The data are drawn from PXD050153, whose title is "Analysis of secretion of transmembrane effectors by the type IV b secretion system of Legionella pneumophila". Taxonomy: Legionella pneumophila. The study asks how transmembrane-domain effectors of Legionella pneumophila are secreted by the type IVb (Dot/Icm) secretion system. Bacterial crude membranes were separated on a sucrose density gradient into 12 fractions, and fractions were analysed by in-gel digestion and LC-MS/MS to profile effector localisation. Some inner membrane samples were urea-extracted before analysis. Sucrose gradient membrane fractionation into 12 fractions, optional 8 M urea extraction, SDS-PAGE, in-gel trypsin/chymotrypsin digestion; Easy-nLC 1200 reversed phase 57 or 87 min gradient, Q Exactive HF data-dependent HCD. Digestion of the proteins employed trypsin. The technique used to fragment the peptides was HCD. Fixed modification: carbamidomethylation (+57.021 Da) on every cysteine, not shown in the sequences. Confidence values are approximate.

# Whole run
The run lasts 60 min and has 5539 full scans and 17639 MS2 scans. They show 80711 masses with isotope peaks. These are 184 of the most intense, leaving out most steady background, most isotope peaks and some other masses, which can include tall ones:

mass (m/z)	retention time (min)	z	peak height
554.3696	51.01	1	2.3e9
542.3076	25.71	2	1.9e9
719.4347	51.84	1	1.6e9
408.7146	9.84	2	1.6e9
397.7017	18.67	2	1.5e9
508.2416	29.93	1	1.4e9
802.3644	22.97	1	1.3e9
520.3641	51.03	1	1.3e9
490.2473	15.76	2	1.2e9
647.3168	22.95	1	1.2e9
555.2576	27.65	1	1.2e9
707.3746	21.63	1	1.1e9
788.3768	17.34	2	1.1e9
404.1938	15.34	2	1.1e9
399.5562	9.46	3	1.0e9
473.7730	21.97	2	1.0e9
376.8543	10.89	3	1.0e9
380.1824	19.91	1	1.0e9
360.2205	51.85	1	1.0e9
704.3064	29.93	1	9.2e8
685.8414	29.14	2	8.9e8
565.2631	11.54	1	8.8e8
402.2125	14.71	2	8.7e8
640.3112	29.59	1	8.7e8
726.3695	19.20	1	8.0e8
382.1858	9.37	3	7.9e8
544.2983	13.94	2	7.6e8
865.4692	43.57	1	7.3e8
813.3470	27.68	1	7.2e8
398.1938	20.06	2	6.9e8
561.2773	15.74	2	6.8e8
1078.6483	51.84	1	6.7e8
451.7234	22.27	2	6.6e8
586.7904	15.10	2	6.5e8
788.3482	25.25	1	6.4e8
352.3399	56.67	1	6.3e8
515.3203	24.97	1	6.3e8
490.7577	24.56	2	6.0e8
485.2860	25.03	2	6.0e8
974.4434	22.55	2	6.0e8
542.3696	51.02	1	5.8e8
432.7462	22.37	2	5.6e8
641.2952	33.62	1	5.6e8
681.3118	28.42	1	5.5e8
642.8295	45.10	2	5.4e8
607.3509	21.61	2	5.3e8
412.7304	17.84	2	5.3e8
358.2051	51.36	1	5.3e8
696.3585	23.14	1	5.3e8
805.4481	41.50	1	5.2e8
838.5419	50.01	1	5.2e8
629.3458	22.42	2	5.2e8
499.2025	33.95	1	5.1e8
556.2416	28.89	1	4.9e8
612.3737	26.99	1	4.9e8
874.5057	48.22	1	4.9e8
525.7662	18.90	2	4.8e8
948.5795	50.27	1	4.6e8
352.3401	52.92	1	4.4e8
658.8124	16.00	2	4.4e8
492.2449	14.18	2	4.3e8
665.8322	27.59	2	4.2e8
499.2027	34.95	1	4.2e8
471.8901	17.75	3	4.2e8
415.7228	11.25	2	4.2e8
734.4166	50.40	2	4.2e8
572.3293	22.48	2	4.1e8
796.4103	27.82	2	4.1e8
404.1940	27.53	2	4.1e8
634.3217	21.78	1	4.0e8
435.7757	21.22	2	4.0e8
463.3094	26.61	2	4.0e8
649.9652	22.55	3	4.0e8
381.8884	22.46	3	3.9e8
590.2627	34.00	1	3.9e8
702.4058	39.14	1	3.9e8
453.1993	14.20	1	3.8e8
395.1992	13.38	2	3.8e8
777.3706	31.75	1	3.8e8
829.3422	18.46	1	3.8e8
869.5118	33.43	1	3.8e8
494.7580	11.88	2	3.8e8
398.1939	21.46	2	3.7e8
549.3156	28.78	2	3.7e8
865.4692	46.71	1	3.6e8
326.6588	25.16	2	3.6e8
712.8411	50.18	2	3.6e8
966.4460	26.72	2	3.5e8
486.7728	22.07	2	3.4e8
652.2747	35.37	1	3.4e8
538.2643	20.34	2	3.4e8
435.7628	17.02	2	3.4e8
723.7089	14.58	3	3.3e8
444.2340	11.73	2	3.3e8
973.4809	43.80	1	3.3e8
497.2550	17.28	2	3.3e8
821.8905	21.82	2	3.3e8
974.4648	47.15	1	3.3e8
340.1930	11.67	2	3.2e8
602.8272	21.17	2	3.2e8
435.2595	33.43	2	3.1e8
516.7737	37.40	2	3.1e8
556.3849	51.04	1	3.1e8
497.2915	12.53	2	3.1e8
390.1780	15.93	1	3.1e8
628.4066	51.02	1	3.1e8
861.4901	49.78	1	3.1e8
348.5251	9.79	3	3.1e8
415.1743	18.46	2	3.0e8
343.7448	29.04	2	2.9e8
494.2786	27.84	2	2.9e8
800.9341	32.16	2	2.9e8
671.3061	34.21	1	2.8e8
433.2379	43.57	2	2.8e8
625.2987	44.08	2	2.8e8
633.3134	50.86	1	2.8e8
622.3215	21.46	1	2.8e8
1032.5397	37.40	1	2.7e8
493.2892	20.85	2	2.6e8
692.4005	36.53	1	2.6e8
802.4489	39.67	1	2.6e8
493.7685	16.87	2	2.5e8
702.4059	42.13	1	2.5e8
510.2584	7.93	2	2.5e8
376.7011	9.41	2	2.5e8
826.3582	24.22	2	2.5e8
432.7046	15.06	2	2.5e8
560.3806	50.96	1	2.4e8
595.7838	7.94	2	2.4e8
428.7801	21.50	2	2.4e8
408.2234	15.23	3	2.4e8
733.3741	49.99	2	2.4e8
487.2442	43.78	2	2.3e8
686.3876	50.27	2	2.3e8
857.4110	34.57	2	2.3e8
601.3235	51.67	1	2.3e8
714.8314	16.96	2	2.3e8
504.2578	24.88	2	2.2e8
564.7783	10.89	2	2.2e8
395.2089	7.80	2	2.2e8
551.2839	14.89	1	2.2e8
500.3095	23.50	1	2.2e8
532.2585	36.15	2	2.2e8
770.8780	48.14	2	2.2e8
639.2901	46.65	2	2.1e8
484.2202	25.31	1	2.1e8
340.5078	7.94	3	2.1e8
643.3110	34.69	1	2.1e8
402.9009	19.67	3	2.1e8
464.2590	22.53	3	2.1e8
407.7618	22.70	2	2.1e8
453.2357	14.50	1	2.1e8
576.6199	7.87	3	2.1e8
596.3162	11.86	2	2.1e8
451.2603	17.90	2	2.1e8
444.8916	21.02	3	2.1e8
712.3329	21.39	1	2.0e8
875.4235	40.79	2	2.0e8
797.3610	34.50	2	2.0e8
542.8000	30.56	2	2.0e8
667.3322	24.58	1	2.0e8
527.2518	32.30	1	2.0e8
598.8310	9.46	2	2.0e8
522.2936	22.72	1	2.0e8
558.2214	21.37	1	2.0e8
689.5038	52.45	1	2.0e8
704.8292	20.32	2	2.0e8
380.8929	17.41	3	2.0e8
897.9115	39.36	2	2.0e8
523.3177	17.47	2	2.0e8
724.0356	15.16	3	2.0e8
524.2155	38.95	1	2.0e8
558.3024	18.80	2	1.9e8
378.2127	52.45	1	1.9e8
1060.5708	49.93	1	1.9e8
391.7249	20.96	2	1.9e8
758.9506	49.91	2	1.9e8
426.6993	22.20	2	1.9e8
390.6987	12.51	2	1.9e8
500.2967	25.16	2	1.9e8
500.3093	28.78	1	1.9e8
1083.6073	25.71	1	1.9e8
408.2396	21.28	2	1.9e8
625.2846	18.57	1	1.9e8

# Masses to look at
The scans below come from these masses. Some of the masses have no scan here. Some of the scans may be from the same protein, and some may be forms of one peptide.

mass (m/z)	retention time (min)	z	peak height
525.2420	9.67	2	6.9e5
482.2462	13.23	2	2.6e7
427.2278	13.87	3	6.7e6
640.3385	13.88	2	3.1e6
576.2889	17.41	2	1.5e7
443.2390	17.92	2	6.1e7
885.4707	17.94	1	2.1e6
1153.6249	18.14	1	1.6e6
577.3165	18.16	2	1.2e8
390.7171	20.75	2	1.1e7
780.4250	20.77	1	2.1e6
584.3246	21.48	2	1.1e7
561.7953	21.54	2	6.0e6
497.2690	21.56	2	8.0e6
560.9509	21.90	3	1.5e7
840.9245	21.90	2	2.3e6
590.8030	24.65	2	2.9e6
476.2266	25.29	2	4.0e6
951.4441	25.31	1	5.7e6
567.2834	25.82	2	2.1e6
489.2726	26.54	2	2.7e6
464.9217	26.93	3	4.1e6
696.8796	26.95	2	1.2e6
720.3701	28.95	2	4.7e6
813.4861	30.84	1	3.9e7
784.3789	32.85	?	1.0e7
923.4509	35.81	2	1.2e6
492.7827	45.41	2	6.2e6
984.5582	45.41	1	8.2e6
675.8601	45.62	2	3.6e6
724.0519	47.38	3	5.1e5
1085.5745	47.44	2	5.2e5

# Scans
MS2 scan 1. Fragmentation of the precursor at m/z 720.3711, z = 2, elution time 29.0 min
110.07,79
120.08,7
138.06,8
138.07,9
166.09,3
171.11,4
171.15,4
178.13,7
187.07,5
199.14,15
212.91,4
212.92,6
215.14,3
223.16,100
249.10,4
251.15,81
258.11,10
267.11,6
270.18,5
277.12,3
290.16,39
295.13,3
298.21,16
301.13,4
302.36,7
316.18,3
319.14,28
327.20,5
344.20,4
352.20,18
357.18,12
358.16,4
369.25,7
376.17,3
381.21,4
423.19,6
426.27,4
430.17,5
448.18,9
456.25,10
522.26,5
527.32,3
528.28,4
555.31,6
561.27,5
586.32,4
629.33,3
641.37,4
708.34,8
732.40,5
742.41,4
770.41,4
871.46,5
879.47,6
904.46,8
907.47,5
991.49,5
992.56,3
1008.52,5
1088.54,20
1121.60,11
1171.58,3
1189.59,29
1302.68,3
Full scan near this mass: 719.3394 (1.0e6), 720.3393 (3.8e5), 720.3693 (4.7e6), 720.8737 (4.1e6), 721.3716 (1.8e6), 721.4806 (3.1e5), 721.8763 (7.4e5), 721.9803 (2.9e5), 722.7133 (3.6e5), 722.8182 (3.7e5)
Explained peaks: nothing assigned
ID: unassigned

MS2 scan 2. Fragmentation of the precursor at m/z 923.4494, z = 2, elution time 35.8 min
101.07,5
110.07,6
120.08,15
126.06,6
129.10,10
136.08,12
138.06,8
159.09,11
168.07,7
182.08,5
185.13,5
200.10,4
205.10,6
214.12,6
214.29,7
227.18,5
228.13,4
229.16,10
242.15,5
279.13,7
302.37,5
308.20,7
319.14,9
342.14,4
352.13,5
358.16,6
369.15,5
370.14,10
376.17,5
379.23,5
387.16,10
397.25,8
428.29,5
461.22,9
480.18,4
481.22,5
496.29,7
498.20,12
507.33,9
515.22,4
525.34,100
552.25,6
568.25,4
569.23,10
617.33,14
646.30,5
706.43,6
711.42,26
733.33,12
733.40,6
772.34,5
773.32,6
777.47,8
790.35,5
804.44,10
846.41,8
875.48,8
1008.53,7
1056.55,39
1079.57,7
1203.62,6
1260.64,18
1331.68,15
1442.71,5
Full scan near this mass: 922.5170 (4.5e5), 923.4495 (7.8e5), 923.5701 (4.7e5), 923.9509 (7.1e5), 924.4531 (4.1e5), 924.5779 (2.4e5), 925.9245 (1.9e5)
Explained peaks: 182.08 is y1+; 461.22 is y4+; 646.30 is y6+; 733.33 is y7+; 846.41 is y8+; 1056.55 is y10+; 1203.62 is y11+; 1260.64 is y12+; 1331.68 is y13+; 387.16 is b5+; 515.22 is b6+; 790.35 is b9+; 1442.71 is y14-NH3+; 369.15 is b5-H2O+; 370.14 is b5-NH3+; 498.20 is b6-NH3+; 568.25 is b7-H2O+; 569.23 is b7-NH3+; 772.34 is b9-H2O+; 773.32 is b9-NH3+; 101.07 is imm. Q; 110.07 is imm. H; 120.08 is imm. F; 136.08 is imm. Y
ID: GSGNAQAGFPLLSGQHAAY (99%)

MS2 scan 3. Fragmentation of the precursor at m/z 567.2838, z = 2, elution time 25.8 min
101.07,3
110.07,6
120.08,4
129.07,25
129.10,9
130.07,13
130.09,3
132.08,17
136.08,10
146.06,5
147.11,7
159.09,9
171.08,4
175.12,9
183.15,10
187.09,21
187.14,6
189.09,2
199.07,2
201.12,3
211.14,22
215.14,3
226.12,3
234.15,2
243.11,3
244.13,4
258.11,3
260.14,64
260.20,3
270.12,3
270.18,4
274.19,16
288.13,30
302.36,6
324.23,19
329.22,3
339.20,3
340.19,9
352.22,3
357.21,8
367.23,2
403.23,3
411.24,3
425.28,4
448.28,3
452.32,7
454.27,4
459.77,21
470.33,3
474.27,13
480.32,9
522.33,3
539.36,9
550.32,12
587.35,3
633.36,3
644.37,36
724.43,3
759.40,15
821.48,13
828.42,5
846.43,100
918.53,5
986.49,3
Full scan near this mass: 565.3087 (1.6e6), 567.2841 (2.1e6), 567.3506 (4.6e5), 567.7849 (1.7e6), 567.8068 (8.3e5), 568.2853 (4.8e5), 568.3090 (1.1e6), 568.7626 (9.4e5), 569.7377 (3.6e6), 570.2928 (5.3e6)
Explained peaks: 175.12 is y1+; 274.19 is y2+; 403.23 is y3+; 474.27 is y4+; 587.35 is y5+; 644.37 is y6+; 759.40 is y7+; 846.43 is y8+; 288.13 is b2+; 828.42 is y8-H2O+; 270.12 is b2-H2O+; 260.14 is a2+; 159.09 is imm. W
ID: TWSDGIAEVR (99%)

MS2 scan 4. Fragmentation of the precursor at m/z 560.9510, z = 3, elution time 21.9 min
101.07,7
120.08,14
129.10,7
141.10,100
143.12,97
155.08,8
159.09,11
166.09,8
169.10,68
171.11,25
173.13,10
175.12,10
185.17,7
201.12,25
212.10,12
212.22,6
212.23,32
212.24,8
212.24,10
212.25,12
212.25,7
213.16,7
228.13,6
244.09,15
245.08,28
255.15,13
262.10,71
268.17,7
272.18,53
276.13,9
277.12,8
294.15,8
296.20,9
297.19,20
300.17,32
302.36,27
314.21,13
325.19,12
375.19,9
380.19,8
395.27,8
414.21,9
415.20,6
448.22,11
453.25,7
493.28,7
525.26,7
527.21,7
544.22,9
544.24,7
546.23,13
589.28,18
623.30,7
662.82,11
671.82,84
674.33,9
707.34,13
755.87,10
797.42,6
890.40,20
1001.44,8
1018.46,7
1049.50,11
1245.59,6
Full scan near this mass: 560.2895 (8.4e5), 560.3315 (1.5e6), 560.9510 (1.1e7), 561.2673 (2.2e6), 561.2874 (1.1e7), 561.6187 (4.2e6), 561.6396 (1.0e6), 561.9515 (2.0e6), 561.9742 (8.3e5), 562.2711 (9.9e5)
Explained peaks: 166.09 is y1+; 294.15 is y2+; 546.23 is y4+; 674.33 is y5+; 890.40 is y7+; 1018.46 is y8+; 1245.59 is y11+; 623.30 is y11++; 671.82 is y12++; 707.34 is y13++; 755.87 is y14++; 171.11 is b2+; 268.17 is b3+; 493.28 is b6+; 276.13 is y2-H2O+; 277.12 is y2-NH3+; 1001.44 is y8-NH3+; 662.82 is y12-H2O++; 143.12 is a2+; 212.10 is PGG internal; 228.13 is GGI internal; 325.19 is PGGI internal; 380.19 is PAPGG internal; 453.25 is PGGIQ internal; 101.07 is imm. Q; 120.08 is imm. F
ID: GLPAPGGIQSEKHDQF (99%)

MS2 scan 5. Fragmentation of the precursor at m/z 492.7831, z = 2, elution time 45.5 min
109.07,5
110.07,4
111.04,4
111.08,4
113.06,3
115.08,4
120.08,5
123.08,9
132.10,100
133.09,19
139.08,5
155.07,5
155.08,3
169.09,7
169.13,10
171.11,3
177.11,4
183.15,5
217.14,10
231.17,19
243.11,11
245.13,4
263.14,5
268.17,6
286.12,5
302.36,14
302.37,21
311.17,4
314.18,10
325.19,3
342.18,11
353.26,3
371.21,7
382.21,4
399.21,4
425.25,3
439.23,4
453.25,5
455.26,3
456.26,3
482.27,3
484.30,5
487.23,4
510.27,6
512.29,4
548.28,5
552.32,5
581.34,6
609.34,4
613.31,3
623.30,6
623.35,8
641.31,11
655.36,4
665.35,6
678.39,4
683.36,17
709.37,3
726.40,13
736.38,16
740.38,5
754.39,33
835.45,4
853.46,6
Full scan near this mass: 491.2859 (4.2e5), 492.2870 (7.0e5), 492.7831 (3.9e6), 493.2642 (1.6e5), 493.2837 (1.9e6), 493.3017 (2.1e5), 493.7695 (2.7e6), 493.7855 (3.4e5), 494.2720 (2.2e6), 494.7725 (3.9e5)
Explained peaks: 132.10 is y1+; 231.17 is y2+; 245.13 is b2+; 399.21 is b4+; 512.29 is b5+; 683.36 is b8+; 754.39 is b9+; 853.46 is b10+; 665.35 is b8-H2O+; 736.38 is b9-H2O+; 835.45 is b10-H2O+; 217.14 is a2+; 371.21 is a4+; 484.30 is a5+; 655.36 is a8+; 726.40 is a9+; 155.08 is GP internal; 171.11 is LG internal; 243.11 is GGGA internal; 268.17 is GPL internal; 286.12 is MGP internal; 325.19 is GPLG internal; 382.21 is PLGGG internal; 453.25 is PLGGGA internal
ID: LMGPLGGGAVL (99%)

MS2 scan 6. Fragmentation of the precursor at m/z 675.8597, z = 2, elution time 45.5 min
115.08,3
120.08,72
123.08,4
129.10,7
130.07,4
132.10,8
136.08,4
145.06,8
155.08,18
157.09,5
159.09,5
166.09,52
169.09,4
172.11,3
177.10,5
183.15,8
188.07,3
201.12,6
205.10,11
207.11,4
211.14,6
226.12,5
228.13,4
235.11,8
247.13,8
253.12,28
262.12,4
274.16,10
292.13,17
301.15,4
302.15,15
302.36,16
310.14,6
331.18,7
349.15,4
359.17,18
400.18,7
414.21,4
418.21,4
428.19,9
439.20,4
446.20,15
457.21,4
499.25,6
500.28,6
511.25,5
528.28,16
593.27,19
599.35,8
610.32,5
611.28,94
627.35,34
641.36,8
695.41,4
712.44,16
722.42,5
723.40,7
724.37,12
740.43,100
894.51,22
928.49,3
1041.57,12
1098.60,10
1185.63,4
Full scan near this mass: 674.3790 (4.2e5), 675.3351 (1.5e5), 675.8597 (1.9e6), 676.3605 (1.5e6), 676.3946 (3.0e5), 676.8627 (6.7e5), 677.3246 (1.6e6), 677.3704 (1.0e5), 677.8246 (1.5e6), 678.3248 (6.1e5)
Explained peaks: 166.09 is y1+; 253.12 is y2+; 310.14 is y3+; 457.21 is y4+; 611.28 is y6+; 724.37 is y7+; 301.15 is b3+; 528.28 is b5+; 627.35 is b6+; 740.43 is b7+; 894.51 is b9+; 1041.57 is b10+; 1098.60 is b11+; 1185.63 is b12+; 235.11 is y2-H2O+; 292.13 is y3-H2O+; 439.20 is y4-H2O+; 593.27 is y6-H2O+; 511.25 is b5-NH3+; 610.32 is b6-NH3+; 722.42 is b7-H2O+; 723.40 is b7-NH3+; 500.28 is a5+; 599.35 is a6+; 712.44 is a7+; 145.06 is GS internal; 155.08 is PG internal; 177.10 is GF-CO internal; 183.15 is IP-CO internal; 205.10 is GF internal; 211.14 is IP internal; 228.13 is QV internal; 262.12 is GFG internal; 302.15 is PGF internal; 349.15 is GFGS internal; 359.17 is PGFG internal; 400.18 is GDQV internal; 446.20 is PGFGS internal; 120.08 is imm. F
ID: KGDQVVIPGFGSF (99%)

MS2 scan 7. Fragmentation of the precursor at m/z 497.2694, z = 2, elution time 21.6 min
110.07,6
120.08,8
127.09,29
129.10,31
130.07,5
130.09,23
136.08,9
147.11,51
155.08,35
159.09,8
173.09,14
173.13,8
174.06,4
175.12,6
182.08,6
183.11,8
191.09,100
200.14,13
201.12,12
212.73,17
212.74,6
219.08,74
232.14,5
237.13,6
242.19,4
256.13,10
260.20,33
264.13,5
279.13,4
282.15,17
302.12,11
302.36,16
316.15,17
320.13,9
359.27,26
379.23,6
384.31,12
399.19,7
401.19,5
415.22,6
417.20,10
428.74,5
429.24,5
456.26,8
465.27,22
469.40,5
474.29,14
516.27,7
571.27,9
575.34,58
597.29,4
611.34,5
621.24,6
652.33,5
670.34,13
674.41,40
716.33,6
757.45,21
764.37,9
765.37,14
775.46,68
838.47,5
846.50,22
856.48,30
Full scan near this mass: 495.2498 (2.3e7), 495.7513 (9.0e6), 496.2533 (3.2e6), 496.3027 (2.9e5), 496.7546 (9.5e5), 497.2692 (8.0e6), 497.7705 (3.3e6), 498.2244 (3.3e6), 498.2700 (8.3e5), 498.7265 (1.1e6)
Explained peaks: 147.11 is y1+; 260.20 is y2+; 359.27 is y3+; 474.29 is y4+; 575.34 is y5+; 674.41 is y6+; 775.46 is y7+; 846.50 is y8+; 219.08 is b2+; 320.13 is b3+; 129.10 is y1-H2O+; 130.09 is y1-NH3+; 242.19 is y2-H2O+; 757.45 is y7-H2O+; 379.23 is y7-H2O++; 155.08 is b2-CH4SO+; 256.13 is b3-CH4SO+; 302.12 is b3-H2O+; 401.19 is b4-H2O+; 571.27 is b6-CH4SO+; 670.34 is b7-CH4SO+; 716.33 is b7-H2O+; 191.09 is a2+; 465.27 is p-CH4SO++; 173.09 is AT internal; 173.13 is TV-CO internal; 183.11 is TV-H2O internal; 201.12 is TV internal; 316.15 is VTD internal; 415.22 is VTDV internal; 417.20 is TVTD internal; 429.24 is TDVL internal
ID: M(+15.99)ATVTDVLK (99%)

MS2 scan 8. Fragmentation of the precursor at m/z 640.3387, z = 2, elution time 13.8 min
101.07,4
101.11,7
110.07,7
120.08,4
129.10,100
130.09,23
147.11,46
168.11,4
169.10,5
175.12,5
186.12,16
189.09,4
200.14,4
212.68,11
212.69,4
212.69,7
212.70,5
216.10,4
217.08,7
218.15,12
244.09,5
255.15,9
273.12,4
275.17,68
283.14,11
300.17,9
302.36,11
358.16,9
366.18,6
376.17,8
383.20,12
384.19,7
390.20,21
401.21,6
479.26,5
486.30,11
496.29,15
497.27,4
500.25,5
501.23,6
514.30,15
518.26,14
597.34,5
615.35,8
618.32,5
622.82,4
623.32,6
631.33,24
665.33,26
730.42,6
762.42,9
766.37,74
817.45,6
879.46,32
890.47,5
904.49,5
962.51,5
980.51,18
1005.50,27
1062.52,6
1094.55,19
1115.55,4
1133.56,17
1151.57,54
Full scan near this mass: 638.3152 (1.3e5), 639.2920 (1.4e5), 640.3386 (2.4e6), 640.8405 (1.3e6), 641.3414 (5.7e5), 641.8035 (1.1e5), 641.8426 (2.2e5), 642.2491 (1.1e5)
Explained peaks: 147.11 is y1+; 218.15 is y2+; 275.17 is y3+; 390.20 is y4+; 518.26 is y5+; 665.33 is y6+; 766.37 is y7+; 879.46 is y8+; 980.51 is y9+; 1094.55 is y10+; 1151.57 is y11+; 186.12 is b2+; 300.17 is b3+; 401.21 is b4+; 514.30 is b5+; 615.35 is b6+; 762.42 is b7+; 890.47 is b8+; 1005.50 is b9+; 1062.52 is b10+; 1133.56 is b11+; 129.10 is y1-H2O+; 130.09 is y1-NH3+; 200.14 is y2-H2O+; 500.25 is y5-H2O+; 501.23 is y5-NH3+; 168.11 is b2-H2O+; 169.10 is b2-NH3+; 283.14 is b3-NH3+; 383.20 is b4-H2O+; 384.19 is b4-NH3+; 496.29 is b5-H2O+; 497.27 is b5-NH3+; 597.34 is b6-H2O+; 1115.55 is b11-H2O+; 101.11 is a1+; 486.30 is a5+; 631.33 is p-H2O++; 216.10 is NT internal; 244.09 is QD internal; 273.12 is GNT internal; 101.07 is imm. Q; 120.08 is imm. F
ID: KGNTITFQDGAK (99%)

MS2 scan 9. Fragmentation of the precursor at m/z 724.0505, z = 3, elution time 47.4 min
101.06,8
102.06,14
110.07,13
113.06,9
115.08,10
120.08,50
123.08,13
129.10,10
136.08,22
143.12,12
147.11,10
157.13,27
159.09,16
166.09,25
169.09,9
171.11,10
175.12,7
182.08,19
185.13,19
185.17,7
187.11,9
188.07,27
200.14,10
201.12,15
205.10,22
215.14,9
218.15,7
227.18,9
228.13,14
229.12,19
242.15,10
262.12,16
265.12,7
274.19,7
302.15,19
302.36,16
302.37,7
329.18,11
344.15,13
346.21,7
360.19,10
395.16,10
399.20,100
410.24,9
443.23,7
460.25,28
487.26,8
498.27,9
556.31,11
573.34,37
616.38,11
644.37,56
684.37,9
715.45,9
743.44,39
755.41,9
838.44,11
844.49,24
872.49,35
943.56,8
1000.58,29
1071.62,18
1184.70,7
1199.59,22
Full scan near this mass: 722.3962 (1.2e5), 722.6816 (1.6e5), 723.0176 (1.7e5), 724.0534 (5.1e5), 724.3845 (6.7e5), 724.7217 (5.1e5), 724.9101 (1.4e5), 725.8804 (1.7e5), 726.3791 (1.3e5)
Explained peaks: 147.11 is y1+; 218.15 is y2+; 346.21 is y3+; 460.25 is y4+; 573.34 is y5+; 644.37 is y6+; 743.44 is y7+; 872.49 is y8+; 185.13 is b2+; 242.15 is b3+; 329.18 is b4+; 556.31 is b6+; 684.37 is b7+; 755.41 is b8+; 1199.59 is b12+; 129.10 is y1-H2O+; 200.14 is y2-H2O+; 201.12 is y2-NH3+; 443.23 is y4-NH3+; 410.24 is b5-H2O+; 838.44 is b9-H2O+; 157.13 is a2+; 344.15 is LDD internal; 102.06 is imm. E
ID: AIGSVQQATLDDVEVALNQAK (99%)

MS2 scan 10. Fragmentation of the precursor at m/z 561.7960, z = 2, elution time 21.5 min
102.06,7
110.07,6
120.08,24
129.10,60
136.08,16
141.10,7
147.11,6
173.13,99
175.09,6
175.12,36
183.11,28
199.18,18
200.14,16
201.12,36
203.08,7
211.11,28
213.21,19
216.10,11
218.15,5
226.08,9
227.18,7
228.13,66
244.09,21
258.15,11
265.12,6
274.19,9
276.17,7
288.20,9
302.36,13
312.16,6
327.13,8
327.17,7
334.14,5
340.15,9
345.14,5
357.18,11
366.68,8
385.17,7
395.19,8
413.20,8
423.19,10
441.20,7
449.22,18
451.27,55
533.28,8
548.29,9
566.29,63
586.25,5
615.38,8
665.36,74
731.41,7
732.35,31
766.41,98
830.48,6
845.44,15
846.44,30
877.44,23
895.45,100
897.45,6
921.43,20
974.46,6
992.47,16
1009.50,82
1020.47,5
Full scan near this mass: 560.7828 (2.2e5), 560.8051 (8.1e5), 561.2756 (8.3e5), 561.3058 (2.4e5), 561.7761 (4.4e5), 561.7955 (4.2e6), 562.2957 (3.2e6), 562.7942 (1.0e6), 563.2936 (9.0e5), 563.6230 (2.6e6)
Explained peaks: 175.12 is y1+; 288.20 is y2+; 451.27 is y3+; 566.29 is y4+; 665.36 is y5+; 766.41 is y6+; 895.45 is y7+; 1009.50 is y8+; 228.13 is b2+; 357.18 is b3+; 548.29 is y4-H2O+; 877.44 is y7-H2O+; 992.47 is y8-NH3+; 211.11 is b2-NH3+; 340.15 is b3-NH3+; 441.20 is b4-NH3+; 200.14 is a2+; 173.13 is TV-CO internal; 183.11 is TV-H2O internal; 201.12 is TV internal; 216.10 is NE-CO internal; 226.08 is NE-H2O internal; 244.09 is NE internal; 327.13 is NET-H2O internal; 345.14 is NET internal; 102.06 is imm. E; 136.08 is imm. Y
ID: INETVDYIR (99%)

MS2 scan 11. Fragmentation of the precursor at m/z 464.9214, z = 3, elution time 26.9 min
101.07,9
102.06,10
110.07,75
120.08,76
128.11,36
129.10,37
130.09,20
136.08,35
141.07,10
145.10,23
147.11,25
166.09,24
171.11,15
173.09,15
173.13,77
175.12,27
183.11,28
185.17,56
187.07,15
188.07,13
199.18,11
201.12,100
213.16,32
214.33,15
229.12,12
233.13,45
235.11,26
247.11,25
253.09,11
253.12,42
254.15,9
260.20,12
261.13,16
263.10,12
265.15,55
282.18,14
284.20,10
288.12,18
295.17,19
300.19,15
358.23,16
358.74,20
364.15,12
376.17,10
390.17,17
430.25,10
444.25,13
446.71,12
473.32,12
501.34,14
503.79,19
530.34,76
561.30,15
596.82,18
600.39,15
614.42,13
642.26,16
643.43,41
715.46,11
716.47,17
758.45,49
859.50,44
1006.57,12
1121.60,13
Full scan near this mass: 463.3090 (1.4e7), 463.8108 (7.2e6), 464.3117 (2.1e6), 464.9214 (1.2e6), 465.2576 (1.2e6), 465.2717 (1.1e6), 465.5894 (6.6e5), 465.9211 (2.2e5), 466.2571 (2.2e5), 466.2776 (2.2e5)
Explained peaks: 147.11 is y1+; 260.20 is y2+; 501.34 is y4+; 614.42 is y5+; 253.09 is b2+; 642.26 is b5+; 390.17 is b6++; 446.71 is b7++; 129.10 is y1-H2O+; 130.09 is y1-NH3+; 101.07 is imm. Q; 110.07 is imm. H; 120.08 is imm. F
ID: HDQFNHLIQLK (90%)

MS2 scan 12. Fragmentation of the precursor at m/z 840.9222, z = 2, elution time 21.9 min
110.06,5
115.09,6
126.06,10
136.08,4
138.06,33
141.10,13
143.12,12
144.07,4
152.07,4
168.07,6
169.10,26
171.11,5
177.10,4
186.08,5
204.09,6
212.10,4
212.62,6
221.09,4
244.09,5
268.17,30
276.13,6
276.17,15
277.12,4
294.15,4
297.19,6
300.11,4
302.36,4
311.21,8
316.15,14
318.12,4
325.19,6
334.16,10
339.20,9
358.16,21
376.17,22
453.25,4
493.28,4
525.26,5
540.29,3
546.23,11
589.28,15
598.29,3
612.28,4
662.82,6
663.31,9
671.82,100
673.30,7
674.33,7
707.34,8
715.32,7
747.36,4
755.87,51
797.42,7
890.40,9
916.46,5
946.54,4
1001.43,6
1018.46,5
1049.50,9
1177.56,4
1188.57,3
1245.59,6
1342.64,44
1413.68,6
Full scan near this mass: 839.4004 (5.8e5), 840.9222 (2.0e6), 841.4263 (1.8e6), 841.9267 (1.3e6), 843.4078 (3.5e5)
The same neutral mass as scan 4, in a different charge state and at about the same time. Shared peaks include scan 4's y4+, y5+, y7+, y8+, y11+, y12++, y13++ and y14++.
Explained peaks: 294.15 is y2+; 546.23 is y4+; 674.33 is y5+; 890.40 is y7+; 1018.46 is y8+; 1188.57 is y10+; 1245.59 is y11+; 1342.64 is y12+; 671.82 is y12++; 1413.68 is y13+; 707.34 is y13++; 755.87 is y14++; 171.11 is b2+; 268.17 is b3+; 339.20 is b4+; 493.28 is b6+; 276.13 is y2-H2O+; 277.12 is y2-NH3+; 1001.43 is y8-NH3+; 662.82 is y12-H2O++; 663.31 is y12-NH3++; 747.36 is y14-NH3++; 143.12 is a2+; 311.21 is a4+; 141.10 is PA-CO internal; 169.10 is PA internal; 212.10 is PGG internal; 244.09 is DQ internal; 325.19 is PGGI internal; 453.25 is PGGIQ internal
ID: GLPAPGGIQSEKHDQF (99%)

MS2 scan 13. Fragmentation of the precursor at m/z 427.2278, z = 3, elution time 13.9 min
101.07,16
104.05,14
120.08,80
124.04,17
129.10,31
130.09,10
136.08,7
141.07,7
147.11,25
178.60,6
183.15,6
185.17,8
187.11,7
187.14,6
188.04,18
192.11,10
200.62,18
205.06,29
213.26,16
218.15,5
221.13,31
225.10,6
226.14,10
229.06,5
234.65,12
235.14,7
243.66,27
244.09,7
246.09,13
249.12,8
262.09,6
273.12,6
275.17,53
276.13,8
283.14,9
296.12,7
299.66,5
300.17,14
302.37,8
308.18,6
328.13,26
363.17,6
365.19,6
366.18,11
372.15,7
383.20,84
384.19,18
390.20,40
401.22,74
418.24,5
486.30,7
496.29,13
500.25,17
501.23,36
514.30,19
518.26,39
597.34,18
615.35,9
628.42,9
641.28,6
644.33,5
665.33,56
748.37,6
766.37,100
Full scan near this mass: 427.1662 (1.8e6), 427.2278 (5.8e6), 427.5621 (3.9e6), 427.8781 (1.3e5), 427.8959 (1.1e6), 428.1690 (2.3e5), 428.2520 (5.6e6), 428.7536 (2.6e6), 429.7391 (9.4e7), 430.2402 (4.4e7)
Same neutral mass as scan 8, in a different charge state and at about the same time. Shared peaks include scan 8's b6+, y1+, y2+, y3+, y4+, y5+, y6+ and y7+.
Explained peaks: 147.11 is y1+; 218.15 is y2+; 275.17 is y3+; 390.20 is y4+; 518.26 is y5+; 665.33 is y6+; 766.37 is y7+; 300.17 is b3+; 401.22 is b4+; 514.30 is b5+; 615.35 is b6+; 308.18 is b6++; 129.10 is y1-H2O+; 130.09 is y1-NH3+; 500.25 is y5-H2O+; 501.23 is y5-NH3+; 748.37 is y7-H2O+; 283.14 is b3-NH3+; 383.20 is b4-H2O+; 384.19 is b4-NH3+; 192.11 is b4-H2O++; 496.29 is b5-H2O+; 597.34 is b6-H2O+; 299.66 is b6-NH3++; 486.30 is a5+; 221.13 is TF-CO internal; 244.09 is QD internal; 249.12 is TF internal; 273.12 is GNT internal; 276.13 is FQ internal; 372.15 is QDGA internal; 101.07 is imm. Q; 120.08 is imm. F
ID: KGNTITFQDGAK (99%)

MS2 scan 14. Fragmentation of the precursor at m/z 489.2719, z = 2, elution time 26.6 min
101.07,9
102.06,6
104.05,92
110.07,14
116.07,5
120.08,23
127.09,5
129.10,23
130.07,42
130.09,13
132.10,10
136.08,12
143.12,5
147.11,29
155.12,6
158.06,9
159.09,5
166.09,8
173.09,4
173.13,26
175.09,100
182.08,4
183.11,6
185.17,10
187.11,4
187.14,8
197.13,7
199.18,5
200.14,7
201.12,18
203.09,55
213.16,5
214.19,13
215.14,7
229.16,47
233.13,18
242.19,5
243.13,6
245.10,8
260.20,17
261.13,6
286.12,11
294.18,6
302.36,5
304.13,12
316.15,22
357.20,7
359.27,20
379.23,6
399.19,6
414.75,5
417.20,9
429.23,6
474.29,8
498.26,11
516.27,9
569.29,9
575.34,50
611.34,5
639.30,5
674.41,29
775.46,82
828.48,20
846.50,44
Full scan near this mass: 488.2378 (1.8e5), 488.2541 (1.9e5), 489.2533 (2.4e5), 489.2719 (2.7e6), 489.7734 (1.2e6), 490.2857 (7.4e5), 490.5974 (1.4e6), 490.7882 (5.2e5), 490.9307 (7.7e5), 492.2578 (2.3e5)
Relative to scan 7, this peptide measures about 16.00 Da lighter. The peaks in common include that scan's y1+, y2+, y3+, y4+, y5+, y6+, y7+ and y8+. Moved by the same mass: that scan's b2+ to 203.09, b3+ to 304.13.
Explained peaks: 147.11 is y1+; 260.20 is y2+; 359.27 is y3+; 474.29 is y4+; 575.34 is y5+; 674.41 is y6+; 775.46 is y7+; 846.50 is y8+; 203.09 is b2+; 304.13 is b3+; 129.10 is y1-H2O+; 130.09 is y1-NH3+; 242.19 is y2-H2O+; 379.23 is y7-H2O++; 828.48 is y8-H2O+; 414.75 is y8-H2O++; 286.12 is b3-H2O+; 175.09 is a2+; 173.09 is AT internal; 173.13 is TV-CO internal; 183.11 is TV-H2O internal; 185.17 is VL-CO internal; 201.12 is TV internal; 213.16 is VL internal; 316.15 is VTD internal; 417.20 is TVTD internal; 429.23 is TDVL internal; 104.05 is imm. M
ID: MATVTDVLK (99%)

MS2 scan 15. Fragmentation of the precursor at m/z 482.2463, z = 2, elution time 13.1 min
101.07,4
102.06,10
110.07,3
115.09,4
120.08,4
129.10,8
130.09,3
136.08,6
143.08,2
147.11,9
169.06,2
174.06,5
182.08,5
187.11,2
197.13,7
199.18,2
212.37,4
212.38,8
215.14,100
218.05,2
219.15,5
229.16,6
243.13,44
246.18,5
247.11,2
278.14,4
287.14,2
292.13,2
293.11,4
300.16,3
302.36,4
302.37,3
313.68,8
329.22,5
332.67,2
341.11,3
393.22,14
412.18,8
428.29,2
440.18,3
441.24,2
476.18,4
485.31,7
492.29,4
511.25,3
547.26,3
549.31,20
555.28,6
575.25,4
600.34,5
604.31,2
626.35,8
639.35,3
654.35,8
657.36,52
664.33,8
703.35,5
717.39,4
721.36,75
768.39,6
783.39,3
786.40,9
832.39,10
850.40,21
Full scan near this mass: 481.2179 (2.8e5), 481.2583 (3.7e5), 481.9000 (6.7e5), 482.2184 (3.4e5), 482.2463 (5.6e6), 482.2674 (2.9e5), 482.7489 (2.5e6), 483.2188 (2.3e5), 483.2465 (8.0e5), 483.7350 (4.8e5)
Explained peaks: 147.11 is y1+; 246.18 is y2+; 393.22 is y3+; 492.29 is y4+; 549.31 is y5+; 664.33 is y6+; 332.67 is y6++; 721.36 is y7+; 850.40 is y8+; 243.13 is b2+; 300.16 is b3+; 129.10 is y1-H2O+; 130.09 is y1-NH3+; 229.16 is y2-NH3+; 329.22 is y3-CH4SO+; 428.29 is y4-CH4SO+; 485.31 is y5-CH4SO+; 600.34 is y6-CH4SO+; 657.36 is y7-CH4SO+; 786.40 is y8-CH4SO+; 832.39 is y8-H2O+; 215.14 is a2+; 102.06 is imm. E
ID: LEGN(+0.98)GVM(+15.99)VK (99%)

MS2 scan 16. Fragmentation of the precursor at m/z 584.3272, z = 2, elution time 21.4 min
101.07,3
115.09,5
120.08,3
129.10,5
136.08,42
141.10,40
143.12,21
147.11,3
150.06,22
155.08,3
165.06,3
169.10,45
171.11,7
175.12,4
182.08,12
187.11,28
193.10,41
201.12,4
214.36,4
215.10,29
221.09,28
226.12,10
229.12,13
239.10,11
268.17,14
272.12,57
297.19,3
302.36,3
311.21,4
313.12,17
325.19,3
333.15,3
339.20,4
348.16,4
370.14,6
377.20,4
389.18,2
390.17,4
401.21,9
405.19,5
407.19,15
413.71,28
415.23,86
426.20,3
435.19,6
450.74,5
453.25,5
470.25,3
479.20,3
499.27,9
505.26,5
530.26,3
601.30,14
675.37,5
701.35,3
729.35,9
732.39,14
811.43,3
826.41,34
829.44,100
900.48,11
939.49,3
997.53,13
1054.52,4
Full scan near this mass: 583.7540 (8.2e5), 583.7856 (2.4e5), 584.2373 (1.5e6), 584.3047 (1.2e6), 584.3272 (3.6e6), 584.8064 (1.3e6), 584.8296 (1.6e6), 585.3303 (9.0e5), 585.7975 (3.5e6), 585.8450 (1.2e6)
Relative to scan 12, this peptide measures about 513.19 Da lighter. The peaks in common include scan 12's b2+, b3+ and b4+. Shifted by that mass: scan 12's y7+ to 377.20 (y3+ here), y8+ to 505.26 (y4+ here), y10+ to 675.37 (y6+ here), y11+ to 732.39 (y7+ here), y12+ to 829.44 (y8+ here).
Explained peaks: 147.11 is y1+; 377.20 is y3+; 505.26 is y4+; 675.37 is y6+; 732.39 is y7+; 829.44 is y8+; 415.23 is y8++; 900.48 is y9+; 450.74 is y9++; 997.53 is y10+; 499.27 is y10++; 171.11 is b2+; 268.17 is b3+; 339.20 is b4+; 129.10 is y1-H2O+; 811.43 is y8-H2O+; 143.12 is a2+; 311.21 is a4+; 226.12 is APG internal; 325.19 is PGGI internal; 453.25 is PGGIQ internal; 101.07 is imm. Q
ID: GLPAPGGIQSE(+14.02)K (90%)

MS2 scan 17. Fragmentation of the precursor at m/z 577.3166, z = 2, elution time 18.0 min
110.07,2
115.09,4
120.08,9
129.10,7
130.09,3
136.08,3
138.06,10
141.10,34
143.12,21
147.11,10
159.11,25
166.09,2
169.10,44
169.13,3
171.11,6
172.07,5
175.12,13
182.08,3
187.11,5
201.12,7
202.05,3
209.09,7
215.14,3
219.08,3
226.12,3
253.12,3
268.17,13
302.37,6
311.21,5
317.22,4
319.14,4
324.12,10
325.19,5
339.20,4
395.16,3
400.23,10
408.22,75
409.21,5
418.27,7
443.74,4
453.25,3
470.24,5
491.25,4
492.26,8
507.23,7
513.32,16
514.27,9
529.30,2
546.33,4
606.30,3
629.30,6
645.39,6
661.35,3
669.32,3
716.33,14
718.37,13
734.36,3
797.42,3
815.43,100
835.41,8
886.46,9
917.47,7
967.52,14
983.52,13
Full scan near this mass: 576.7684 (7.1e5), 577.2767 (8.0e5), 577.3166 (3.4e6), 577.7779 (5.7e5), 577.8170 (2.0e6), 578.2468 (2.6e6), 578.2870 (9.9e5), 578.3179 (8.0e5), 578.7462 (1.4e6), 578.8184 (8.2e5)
Compared with scan 16, this peptide measures about 14.02 Da lighter. The peaks in common include scan 16's b2+, b3+, b4+ and y1+. Moved by the same mass, divided by the ion's charge: that scan's y4+ to 491.25, y6+ to 661.35, y7+ to 718.37, y8+ to 815.43, y8++ to 408.22.
Explained peaks: 147.11 is y1+; 491.25 is y4+; 661.35 is y6+; 718.37 is y7+; 815.43 is y8+; 408.22 is y8++; 886.46 is y9+; 443.74 is y9++; 983.52 is y10+; 492.26 is y10++; 171.11 is b2+; 268.17 is b3+; 339.20 is b4+; 129.10 is y1-H2O+; 130.09 is y1-NH3+; 797.42 is y8-H2O+; 143.12 is a2+; 311.21 is a4+; 141.10 is PA-CO internal; 169.10 is PA internal; 226.12 is APG internal; 325.19 is PGGI internal; 453.25 is PGGIQ internal
ID: GLPAPGGIQSEK (99%)

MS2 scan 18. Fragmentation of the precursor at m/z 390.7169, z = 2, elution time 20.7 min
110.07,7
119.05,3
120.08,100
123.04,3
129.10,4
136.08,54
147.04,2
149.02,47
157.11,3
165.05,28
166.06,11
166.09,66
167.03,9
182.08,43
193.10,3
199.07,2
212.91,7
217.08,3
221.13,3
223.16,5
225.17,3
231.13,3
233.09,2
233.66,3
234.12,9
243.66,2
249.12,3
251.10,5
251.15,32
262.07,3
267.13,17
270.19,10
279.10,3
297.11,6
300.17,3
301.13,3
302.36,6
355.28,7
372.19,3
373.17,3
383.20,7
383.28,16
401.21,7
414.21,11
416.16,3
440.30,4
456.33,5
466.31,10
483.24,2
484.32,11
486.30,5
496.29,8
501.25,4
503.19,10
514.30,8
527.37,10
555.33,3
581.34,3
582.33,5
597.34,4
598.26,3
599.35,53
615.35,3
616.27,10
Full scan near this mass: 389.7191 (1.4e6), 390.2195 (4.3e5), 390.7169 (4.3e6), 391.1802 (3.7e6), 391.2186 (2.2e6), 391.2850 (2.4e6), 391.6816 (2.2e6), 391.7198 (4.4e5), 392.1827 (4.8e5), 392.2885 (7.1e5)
Against scan 13, this peptide measures about 499.24 Da lighter. Shared peaks include that scan's b3+, b4+, b5+ and b6+. Moved by the same mass: scan 13's y6+ to 166.09 (y1+ here), y7+ to 267.13 (y2+ here).
Explained peaks: 166.09 is y1+; 267.13 is y2+; 300.17 is b3+; 401.21 is b4+; 514.30 is b5+; 615.35 is b6+; 249.12 is y2-H2O+; 383.20 is b4-H2O+; 496.29 is b5-H2O+; 597.34 is b6-H2O+; 486.30 is a5+; 120.08 is imm. F
ID: KGNTITF (90%)

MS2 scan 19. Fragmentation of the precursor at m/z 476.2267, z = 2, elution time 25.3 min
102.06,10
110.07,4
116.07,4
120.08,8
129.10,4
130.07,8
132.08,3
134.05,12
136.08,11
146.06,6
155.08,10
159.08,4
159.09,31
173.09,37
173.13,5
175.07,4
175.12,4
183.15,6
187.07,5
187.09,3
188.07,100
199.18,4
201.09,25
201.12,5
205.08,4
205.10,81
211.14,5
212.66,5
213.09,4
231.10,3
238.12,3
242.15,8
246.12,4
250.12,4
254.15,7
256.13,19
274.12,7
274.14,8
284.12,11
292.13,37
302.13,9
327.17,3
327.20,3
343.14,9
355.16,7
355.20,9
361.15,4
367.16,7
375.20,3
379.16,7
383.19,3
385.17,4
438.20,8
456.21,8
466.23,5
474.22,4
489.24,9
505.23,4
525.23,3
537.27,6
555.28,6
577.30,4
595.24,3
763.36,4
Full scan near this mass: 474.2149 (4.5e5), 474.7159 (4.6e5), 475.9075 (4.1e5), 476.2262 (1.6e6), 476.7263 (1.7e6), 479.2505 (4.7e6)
Explained peaks: 205.10 is y1+; 292.13 is y2+; 379.16 is y3+; 201.09 is b2+; 302.13 is b3+; 474.22 is b5+; 187.09 is y1-H2O+; 274.12 is y2-H2O+; 361.15 is y3-H2O+; 284.12 is b3-H2O+; 355.16 is b4-H2O+; 456.21 is b5-H2O+; 555.28 is b6-H2O+; 173.09 is a2+; 274.14 is a3+; 173.13 is TV-CO internal; 175.07 is SS internal; 201.12 is TV internal; 213.09 is ET-H2O internal; 231.10 is ET internal; 102.06 is imm. E; 159.09 is imm. W
ID: AETATVSSW (99%)

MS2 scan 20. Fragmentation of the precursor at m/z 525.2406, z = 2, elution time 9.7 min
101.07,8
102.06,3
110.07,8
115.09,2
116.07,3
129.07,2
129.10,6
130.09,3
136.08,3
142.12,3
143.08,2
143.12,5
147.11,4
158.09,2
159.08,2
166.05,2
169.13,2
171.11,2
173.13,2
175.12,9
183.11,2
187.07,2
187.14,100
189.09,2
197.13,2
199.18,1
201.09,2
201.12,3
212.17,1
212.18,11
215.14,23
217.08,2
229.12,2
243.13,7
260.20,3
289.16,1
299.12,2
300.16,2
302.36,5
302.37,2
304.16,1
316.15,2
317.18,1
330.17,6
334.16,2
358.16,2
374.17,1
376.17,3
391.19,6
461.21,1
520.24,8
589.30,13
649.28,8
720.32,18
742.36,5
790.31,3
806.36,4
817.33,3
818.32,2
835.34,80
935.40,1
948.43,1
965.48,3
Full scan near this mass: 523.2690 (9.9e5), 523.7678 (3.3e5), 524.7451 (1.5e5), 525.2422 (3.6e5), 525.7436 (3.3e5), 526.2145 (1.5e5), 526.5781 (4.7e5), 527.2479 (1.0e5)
Explained peaks: 175.12 is y1+; 304.16 is y2+; 391.19 is y3+; 520.24 is y4+; 649.28 is y5+; 720.32 is y6+; 835.34 is y7+; 948.43 is y8+; 215.14 is b2+; 330.17 is b3+; 158.09 is y1-NH3+; 374.17 is y3-NH3+; 817.33 is y7-H2O+; 818.32 is y7-NH3+; 197.13 is b2-H2O+; 187.14 is a2+; 159.08 is DA-CO internal; 187.07 is DA internal; 189.09 is ES-CO internal; 201.09 is AE internal; 201.12 is ID-CO internal; 217.08 is ES internal; 229.12 is ID internal; 300.16 is IDA internal; 102.06 is imm. E
ID: TIDAEESER (99%)

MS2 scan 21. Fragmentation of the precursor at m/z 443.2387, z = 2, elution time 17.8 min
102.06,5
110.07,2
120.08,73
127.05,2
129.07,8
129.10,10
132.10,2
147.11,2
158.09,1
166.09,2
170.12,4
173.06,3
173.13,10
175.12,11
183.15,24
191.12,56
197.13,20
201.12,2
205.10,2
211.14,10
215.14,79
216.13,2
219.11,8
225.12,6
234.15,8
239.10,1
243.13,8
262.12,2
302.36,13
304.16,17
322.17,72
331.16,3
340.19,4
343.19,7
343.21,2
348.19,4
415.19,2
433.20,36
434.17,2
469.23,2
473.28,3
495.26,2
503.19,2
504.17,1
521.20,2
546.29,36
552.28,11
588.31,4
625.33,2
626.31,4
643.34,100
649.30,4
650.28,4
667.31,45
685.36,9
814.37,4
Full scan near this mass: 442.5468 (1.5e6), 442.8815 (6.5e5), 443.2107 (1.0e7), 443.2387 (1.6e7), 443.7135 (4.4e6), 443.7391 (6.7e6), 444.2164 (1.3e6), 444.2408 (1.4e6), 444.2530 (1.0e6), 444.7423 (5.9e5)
Explained peaks: 175.12 is y1+; 304.16 is y2+; 433.20 is y3+; 546.29 is y4+; 643.34 is y5+; 322.17 is y5++; 243.13 is b2+; 340.19 is b3+; 158.09 is y1-NH3+; 415.19 is y3-H2O+; 625.33 is y5-H2O+; 626.31 is y5-NH3+; 225.12 is b2-H2O+; 102.06 is a1+; 215.14 is a2+; 183.15 is IP-CO internal; 211.14 is IP internal; 469.23 is PLEE internal
ID: EIPLEER (98%)

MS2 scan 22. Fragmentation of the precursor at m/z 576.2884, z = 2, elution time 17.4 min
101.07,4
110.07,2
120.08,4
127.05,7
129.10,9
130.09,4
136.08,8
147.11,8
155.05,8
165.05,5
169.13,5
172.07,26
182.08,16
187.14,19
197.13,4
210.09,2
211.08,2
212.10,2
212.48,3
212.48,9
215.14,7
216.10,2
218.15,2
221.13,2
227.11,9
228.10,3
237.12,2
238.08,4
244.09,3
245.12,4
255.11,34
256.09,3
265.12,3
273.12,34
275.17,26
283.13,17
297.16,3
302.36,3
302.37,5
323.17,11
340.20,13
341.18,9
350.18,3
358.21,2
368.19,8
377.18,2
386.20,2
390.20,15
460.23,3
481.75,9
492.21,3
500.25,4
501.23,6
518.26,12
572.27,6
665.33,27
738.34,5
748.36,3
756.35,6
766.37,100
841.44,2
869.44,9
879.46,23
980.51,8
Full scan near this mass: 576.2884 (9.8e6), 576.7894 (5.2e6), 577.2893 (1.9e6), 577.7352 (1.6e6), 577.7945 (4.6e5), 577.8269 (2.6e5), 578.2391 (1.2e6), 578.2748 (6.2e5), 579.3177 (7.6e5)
Relative to scan 13, the neutral mass is about 128.10 Da lighter. The peaks in common include scan 13's y1+, y2+, y3+, y4+, y5+, y6+ and y7+. Moved by the same mass: scan 13's b3+ to 172.07 (b2+ here), b4+ to 273.12 (b3+ here), b5+ to 386.20 (b4+ here).
Explained peaks: 147.11 is y1+; 218.15 is y2+; 275.17 is y3+; 390.20 is y4+; 518.26 is y5+; 665.33 is y6+; 766.37 is y7+; 879.46 is y8+; 980.51 is y9+; 172.07 is b2+; 273.12 is b3+; 386.20 is b4+; 129.10 is y1-H2O+; 130.09 is y1-NH3+; 500.25 is y5-H2O+; 501.23 is y5-NH3+; 748.36 is y7-H2O+; 481.75 is y9-H2O++; 155.05 is b2-NH3+; 255.11 is b3-H2O+; 256.09 is b3-NH3+; 368.19 is b4-H2O+; 245.12 is a3+; 358.21 is a4+; 187.14 is TI-CO internal; 197.13 is TI-H2O internal; 215.14 is TI internal; 216.10 is NT internal; 244.09 is QD internal; 377.18 is TFQ internal; 492.21 is TFQD internal; 101.07 is imm. Q; 120.08 is imm. F
ID: GNTITFQDGAK (99%)

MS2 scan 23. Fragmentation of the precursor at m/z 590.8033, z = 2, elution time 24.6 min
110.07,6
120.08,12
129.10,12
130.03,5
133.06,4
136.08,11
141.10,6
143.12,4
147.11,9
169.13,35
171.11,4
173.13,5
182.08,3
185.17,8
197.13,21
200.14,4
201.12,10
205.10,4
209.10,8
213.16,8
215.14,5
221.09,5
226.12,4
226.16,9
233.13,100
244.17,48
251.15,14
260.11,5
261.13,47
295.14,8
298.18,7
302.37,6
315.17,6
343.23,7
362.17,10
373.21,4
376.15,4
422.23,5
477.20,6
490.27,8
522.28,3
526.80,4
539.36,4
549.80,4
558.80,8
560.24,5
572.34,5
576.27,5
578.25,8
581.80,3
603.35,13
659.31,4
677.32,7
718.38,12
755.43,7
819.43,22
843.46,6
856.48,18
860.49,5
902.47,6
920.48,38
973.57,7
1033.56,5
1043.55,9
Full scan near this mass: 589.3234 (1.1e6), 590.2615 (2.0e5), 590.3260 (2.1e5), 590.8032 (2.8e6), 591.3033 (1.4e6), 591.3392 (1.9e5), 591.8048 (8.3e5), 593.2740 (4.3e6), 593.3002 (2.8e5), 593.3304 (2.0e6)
Explained peaks: 147.11 is y1+; 244.17 is y2+; 343.23 is y3+; 490.27 is y4+; 603.35 is y5+; 718.38 is y6+; 819.43 is y7+; 920.48 is y8+; 1033.56 is y9+; 261.13 is b2+; 362.17 is b3+; 578.25 is b5+; 129.10 is y1-H2O+; 226.16 is y2-H2O+; 539.36 is y5-CH4SO+; 755.43 is y7-CH4SO+; 856.48 is y8-CH4SO+; 902.47 is y8-H2O+; 197.13 is b2-CH4SO+; 298.18 is b3-CH4SO+; 560.24 is b5-H2O+; 233.13 is a2+; 558.80 is p-CH4SO++; 581.80 is p-H2O++; 215.14 is LT internal; 376.15 is DIM(+15.99) internal; 477.20 is TDIM(+15.99) internal
ID: M(+15.99)LTTDIM(+15.99)VPK (99%)

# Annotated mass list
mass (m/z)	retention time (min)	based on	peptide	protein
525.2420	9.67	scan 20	TIDAEESER	putA
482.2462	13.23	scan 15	LEGN(+0.98)GVM(+15.99)VK	Outer-membrane lipoprotein LolB (Q5ZY27)
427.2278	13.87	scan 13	KGNTITFQDGAK	Outer-membrane lipoprotein LolB (Q5ZY27)
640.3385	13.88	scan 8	KGNTITFQDGAK	Outer-membrane lipoprotein LolB (Q5ZY27)
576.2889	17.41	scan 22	GNTITFQDGAK	Outer-membrane lipoprotein LolB (Q5ZY27)
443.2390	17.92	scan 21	EIPLEER	Outer-membrane lipoprotein LolB (Q5ZY27)
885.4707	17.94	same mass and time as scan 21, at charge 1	EIPLEER	Outer-membrane lipoprotein LolB (Q5ZY27)
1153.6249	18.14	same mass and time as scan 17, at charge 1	GLPAPGGIQSEK	Outer-membrane lipoprotein LolB (Q5ZY27)
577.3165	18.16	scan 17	GLPAPGGIQSEK	Outer-membrane lipoprotein LolB (Q5ZY27)
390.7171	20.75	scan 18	KGNTITF	Outer-membrane lipoprotein LolB (Q5ZY27)
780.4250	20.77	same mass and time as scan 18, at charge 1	KGNTITF	Outer-membrane lipoprotein LolB (Q5ZY27)
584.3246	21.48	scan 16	GLPAPGGIQSE(+14.02)K	Outer-membrane lipoprotein LolB (Q5ZY27)
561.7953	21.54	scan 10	INETVDYIR	putA
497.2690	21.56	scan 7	M(+15.99)ATVTDVLK	HU family DNA-binding protein (A0A131NB36)
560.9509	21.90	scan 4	GLPAPGGIQSEKHDQF	Outer-membrane lipoprotein LolB (Q5ZY27)
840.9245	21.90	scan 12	GLPAPGGIQSEKHDQF	Outer-membrane lipoprotein LolB (Q5ZY27)
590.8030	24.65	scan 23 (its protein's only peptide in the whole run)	M(+15.99)LTTDIM(+15.99)VPK	Probable lipid II flippase MurJ (A0A2S6F307) (rests on one peptide)
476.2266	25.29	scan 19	AETATVSSW	Outer-membrane lipoprotein LolB (Q5ZY27)
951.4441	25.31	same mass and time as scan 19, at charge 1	AETATVSSW	Outer-membrane lipoprotein LolB (Q5ZY27)
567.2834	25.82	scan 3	TWSDGIAEVR	putA
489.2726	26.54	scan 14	MATVTDVLK	HU family DNA-binding protein (A0A131NB36)
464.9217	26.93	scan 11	HDQFNHLIQLK	Outer-membrane lipoprotein LolB (Q5ZY27)
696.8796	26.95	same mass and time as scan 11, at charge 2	HDQFNHLIQLK	Outer-membrane lipoprotein LolB (Q5ZY27)
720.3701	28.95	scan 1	unassigned	-
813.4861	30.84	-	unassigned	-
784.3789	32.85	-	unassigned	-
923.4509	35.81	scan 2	GSGNAQAGFPLLSGQHAAY	Cytochrome c4 (A0AAN5T1E8)
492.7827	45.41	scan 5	LMGPLGGGAVL	Outer-membrane lipoprotein LolB (Q5ZY27)
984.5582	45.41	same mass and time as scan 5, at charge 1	LMGPLGGGAVL	Outer-membrane lipoprotein LolB (Q5ZY27)
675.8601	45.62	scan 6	KGDQVVIPGFGSF	HU family DNA-binding protein (A0A131NB36)
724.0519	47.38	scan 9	AIGSVQQATLDDVEVALNQAK	putA
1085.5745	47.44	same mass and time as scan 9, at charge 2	AIGSVQQATLDDVEVALNQAK	putA

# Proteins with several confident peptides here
- Scans 3, 9, 10 and 20: 4 peptides of Bifunctional protein PutA (putA, Q5ZUU6). These scans cover residues 293-301, 586-606, 649-658 and 975-983 of its 1054 residues.
- Scans 4, 5, 8, 11, 12, 13, 15, 16, 17, 18, 19, 21 and 22: 10 peptides of Outer-membrane lipoprotein LolB (lpg0547, Q5ZY27). These scans cover residues 32-38, 40-48, 81-91, 95-106, 136-158 and 183-191 of its 199 residues.
- Scans 6, 7 and 14: 2 peptides of HU family DNA-binding protein (C3928_09350, A0A131NB36). These scans cover residues 37-58 of its 100 residues.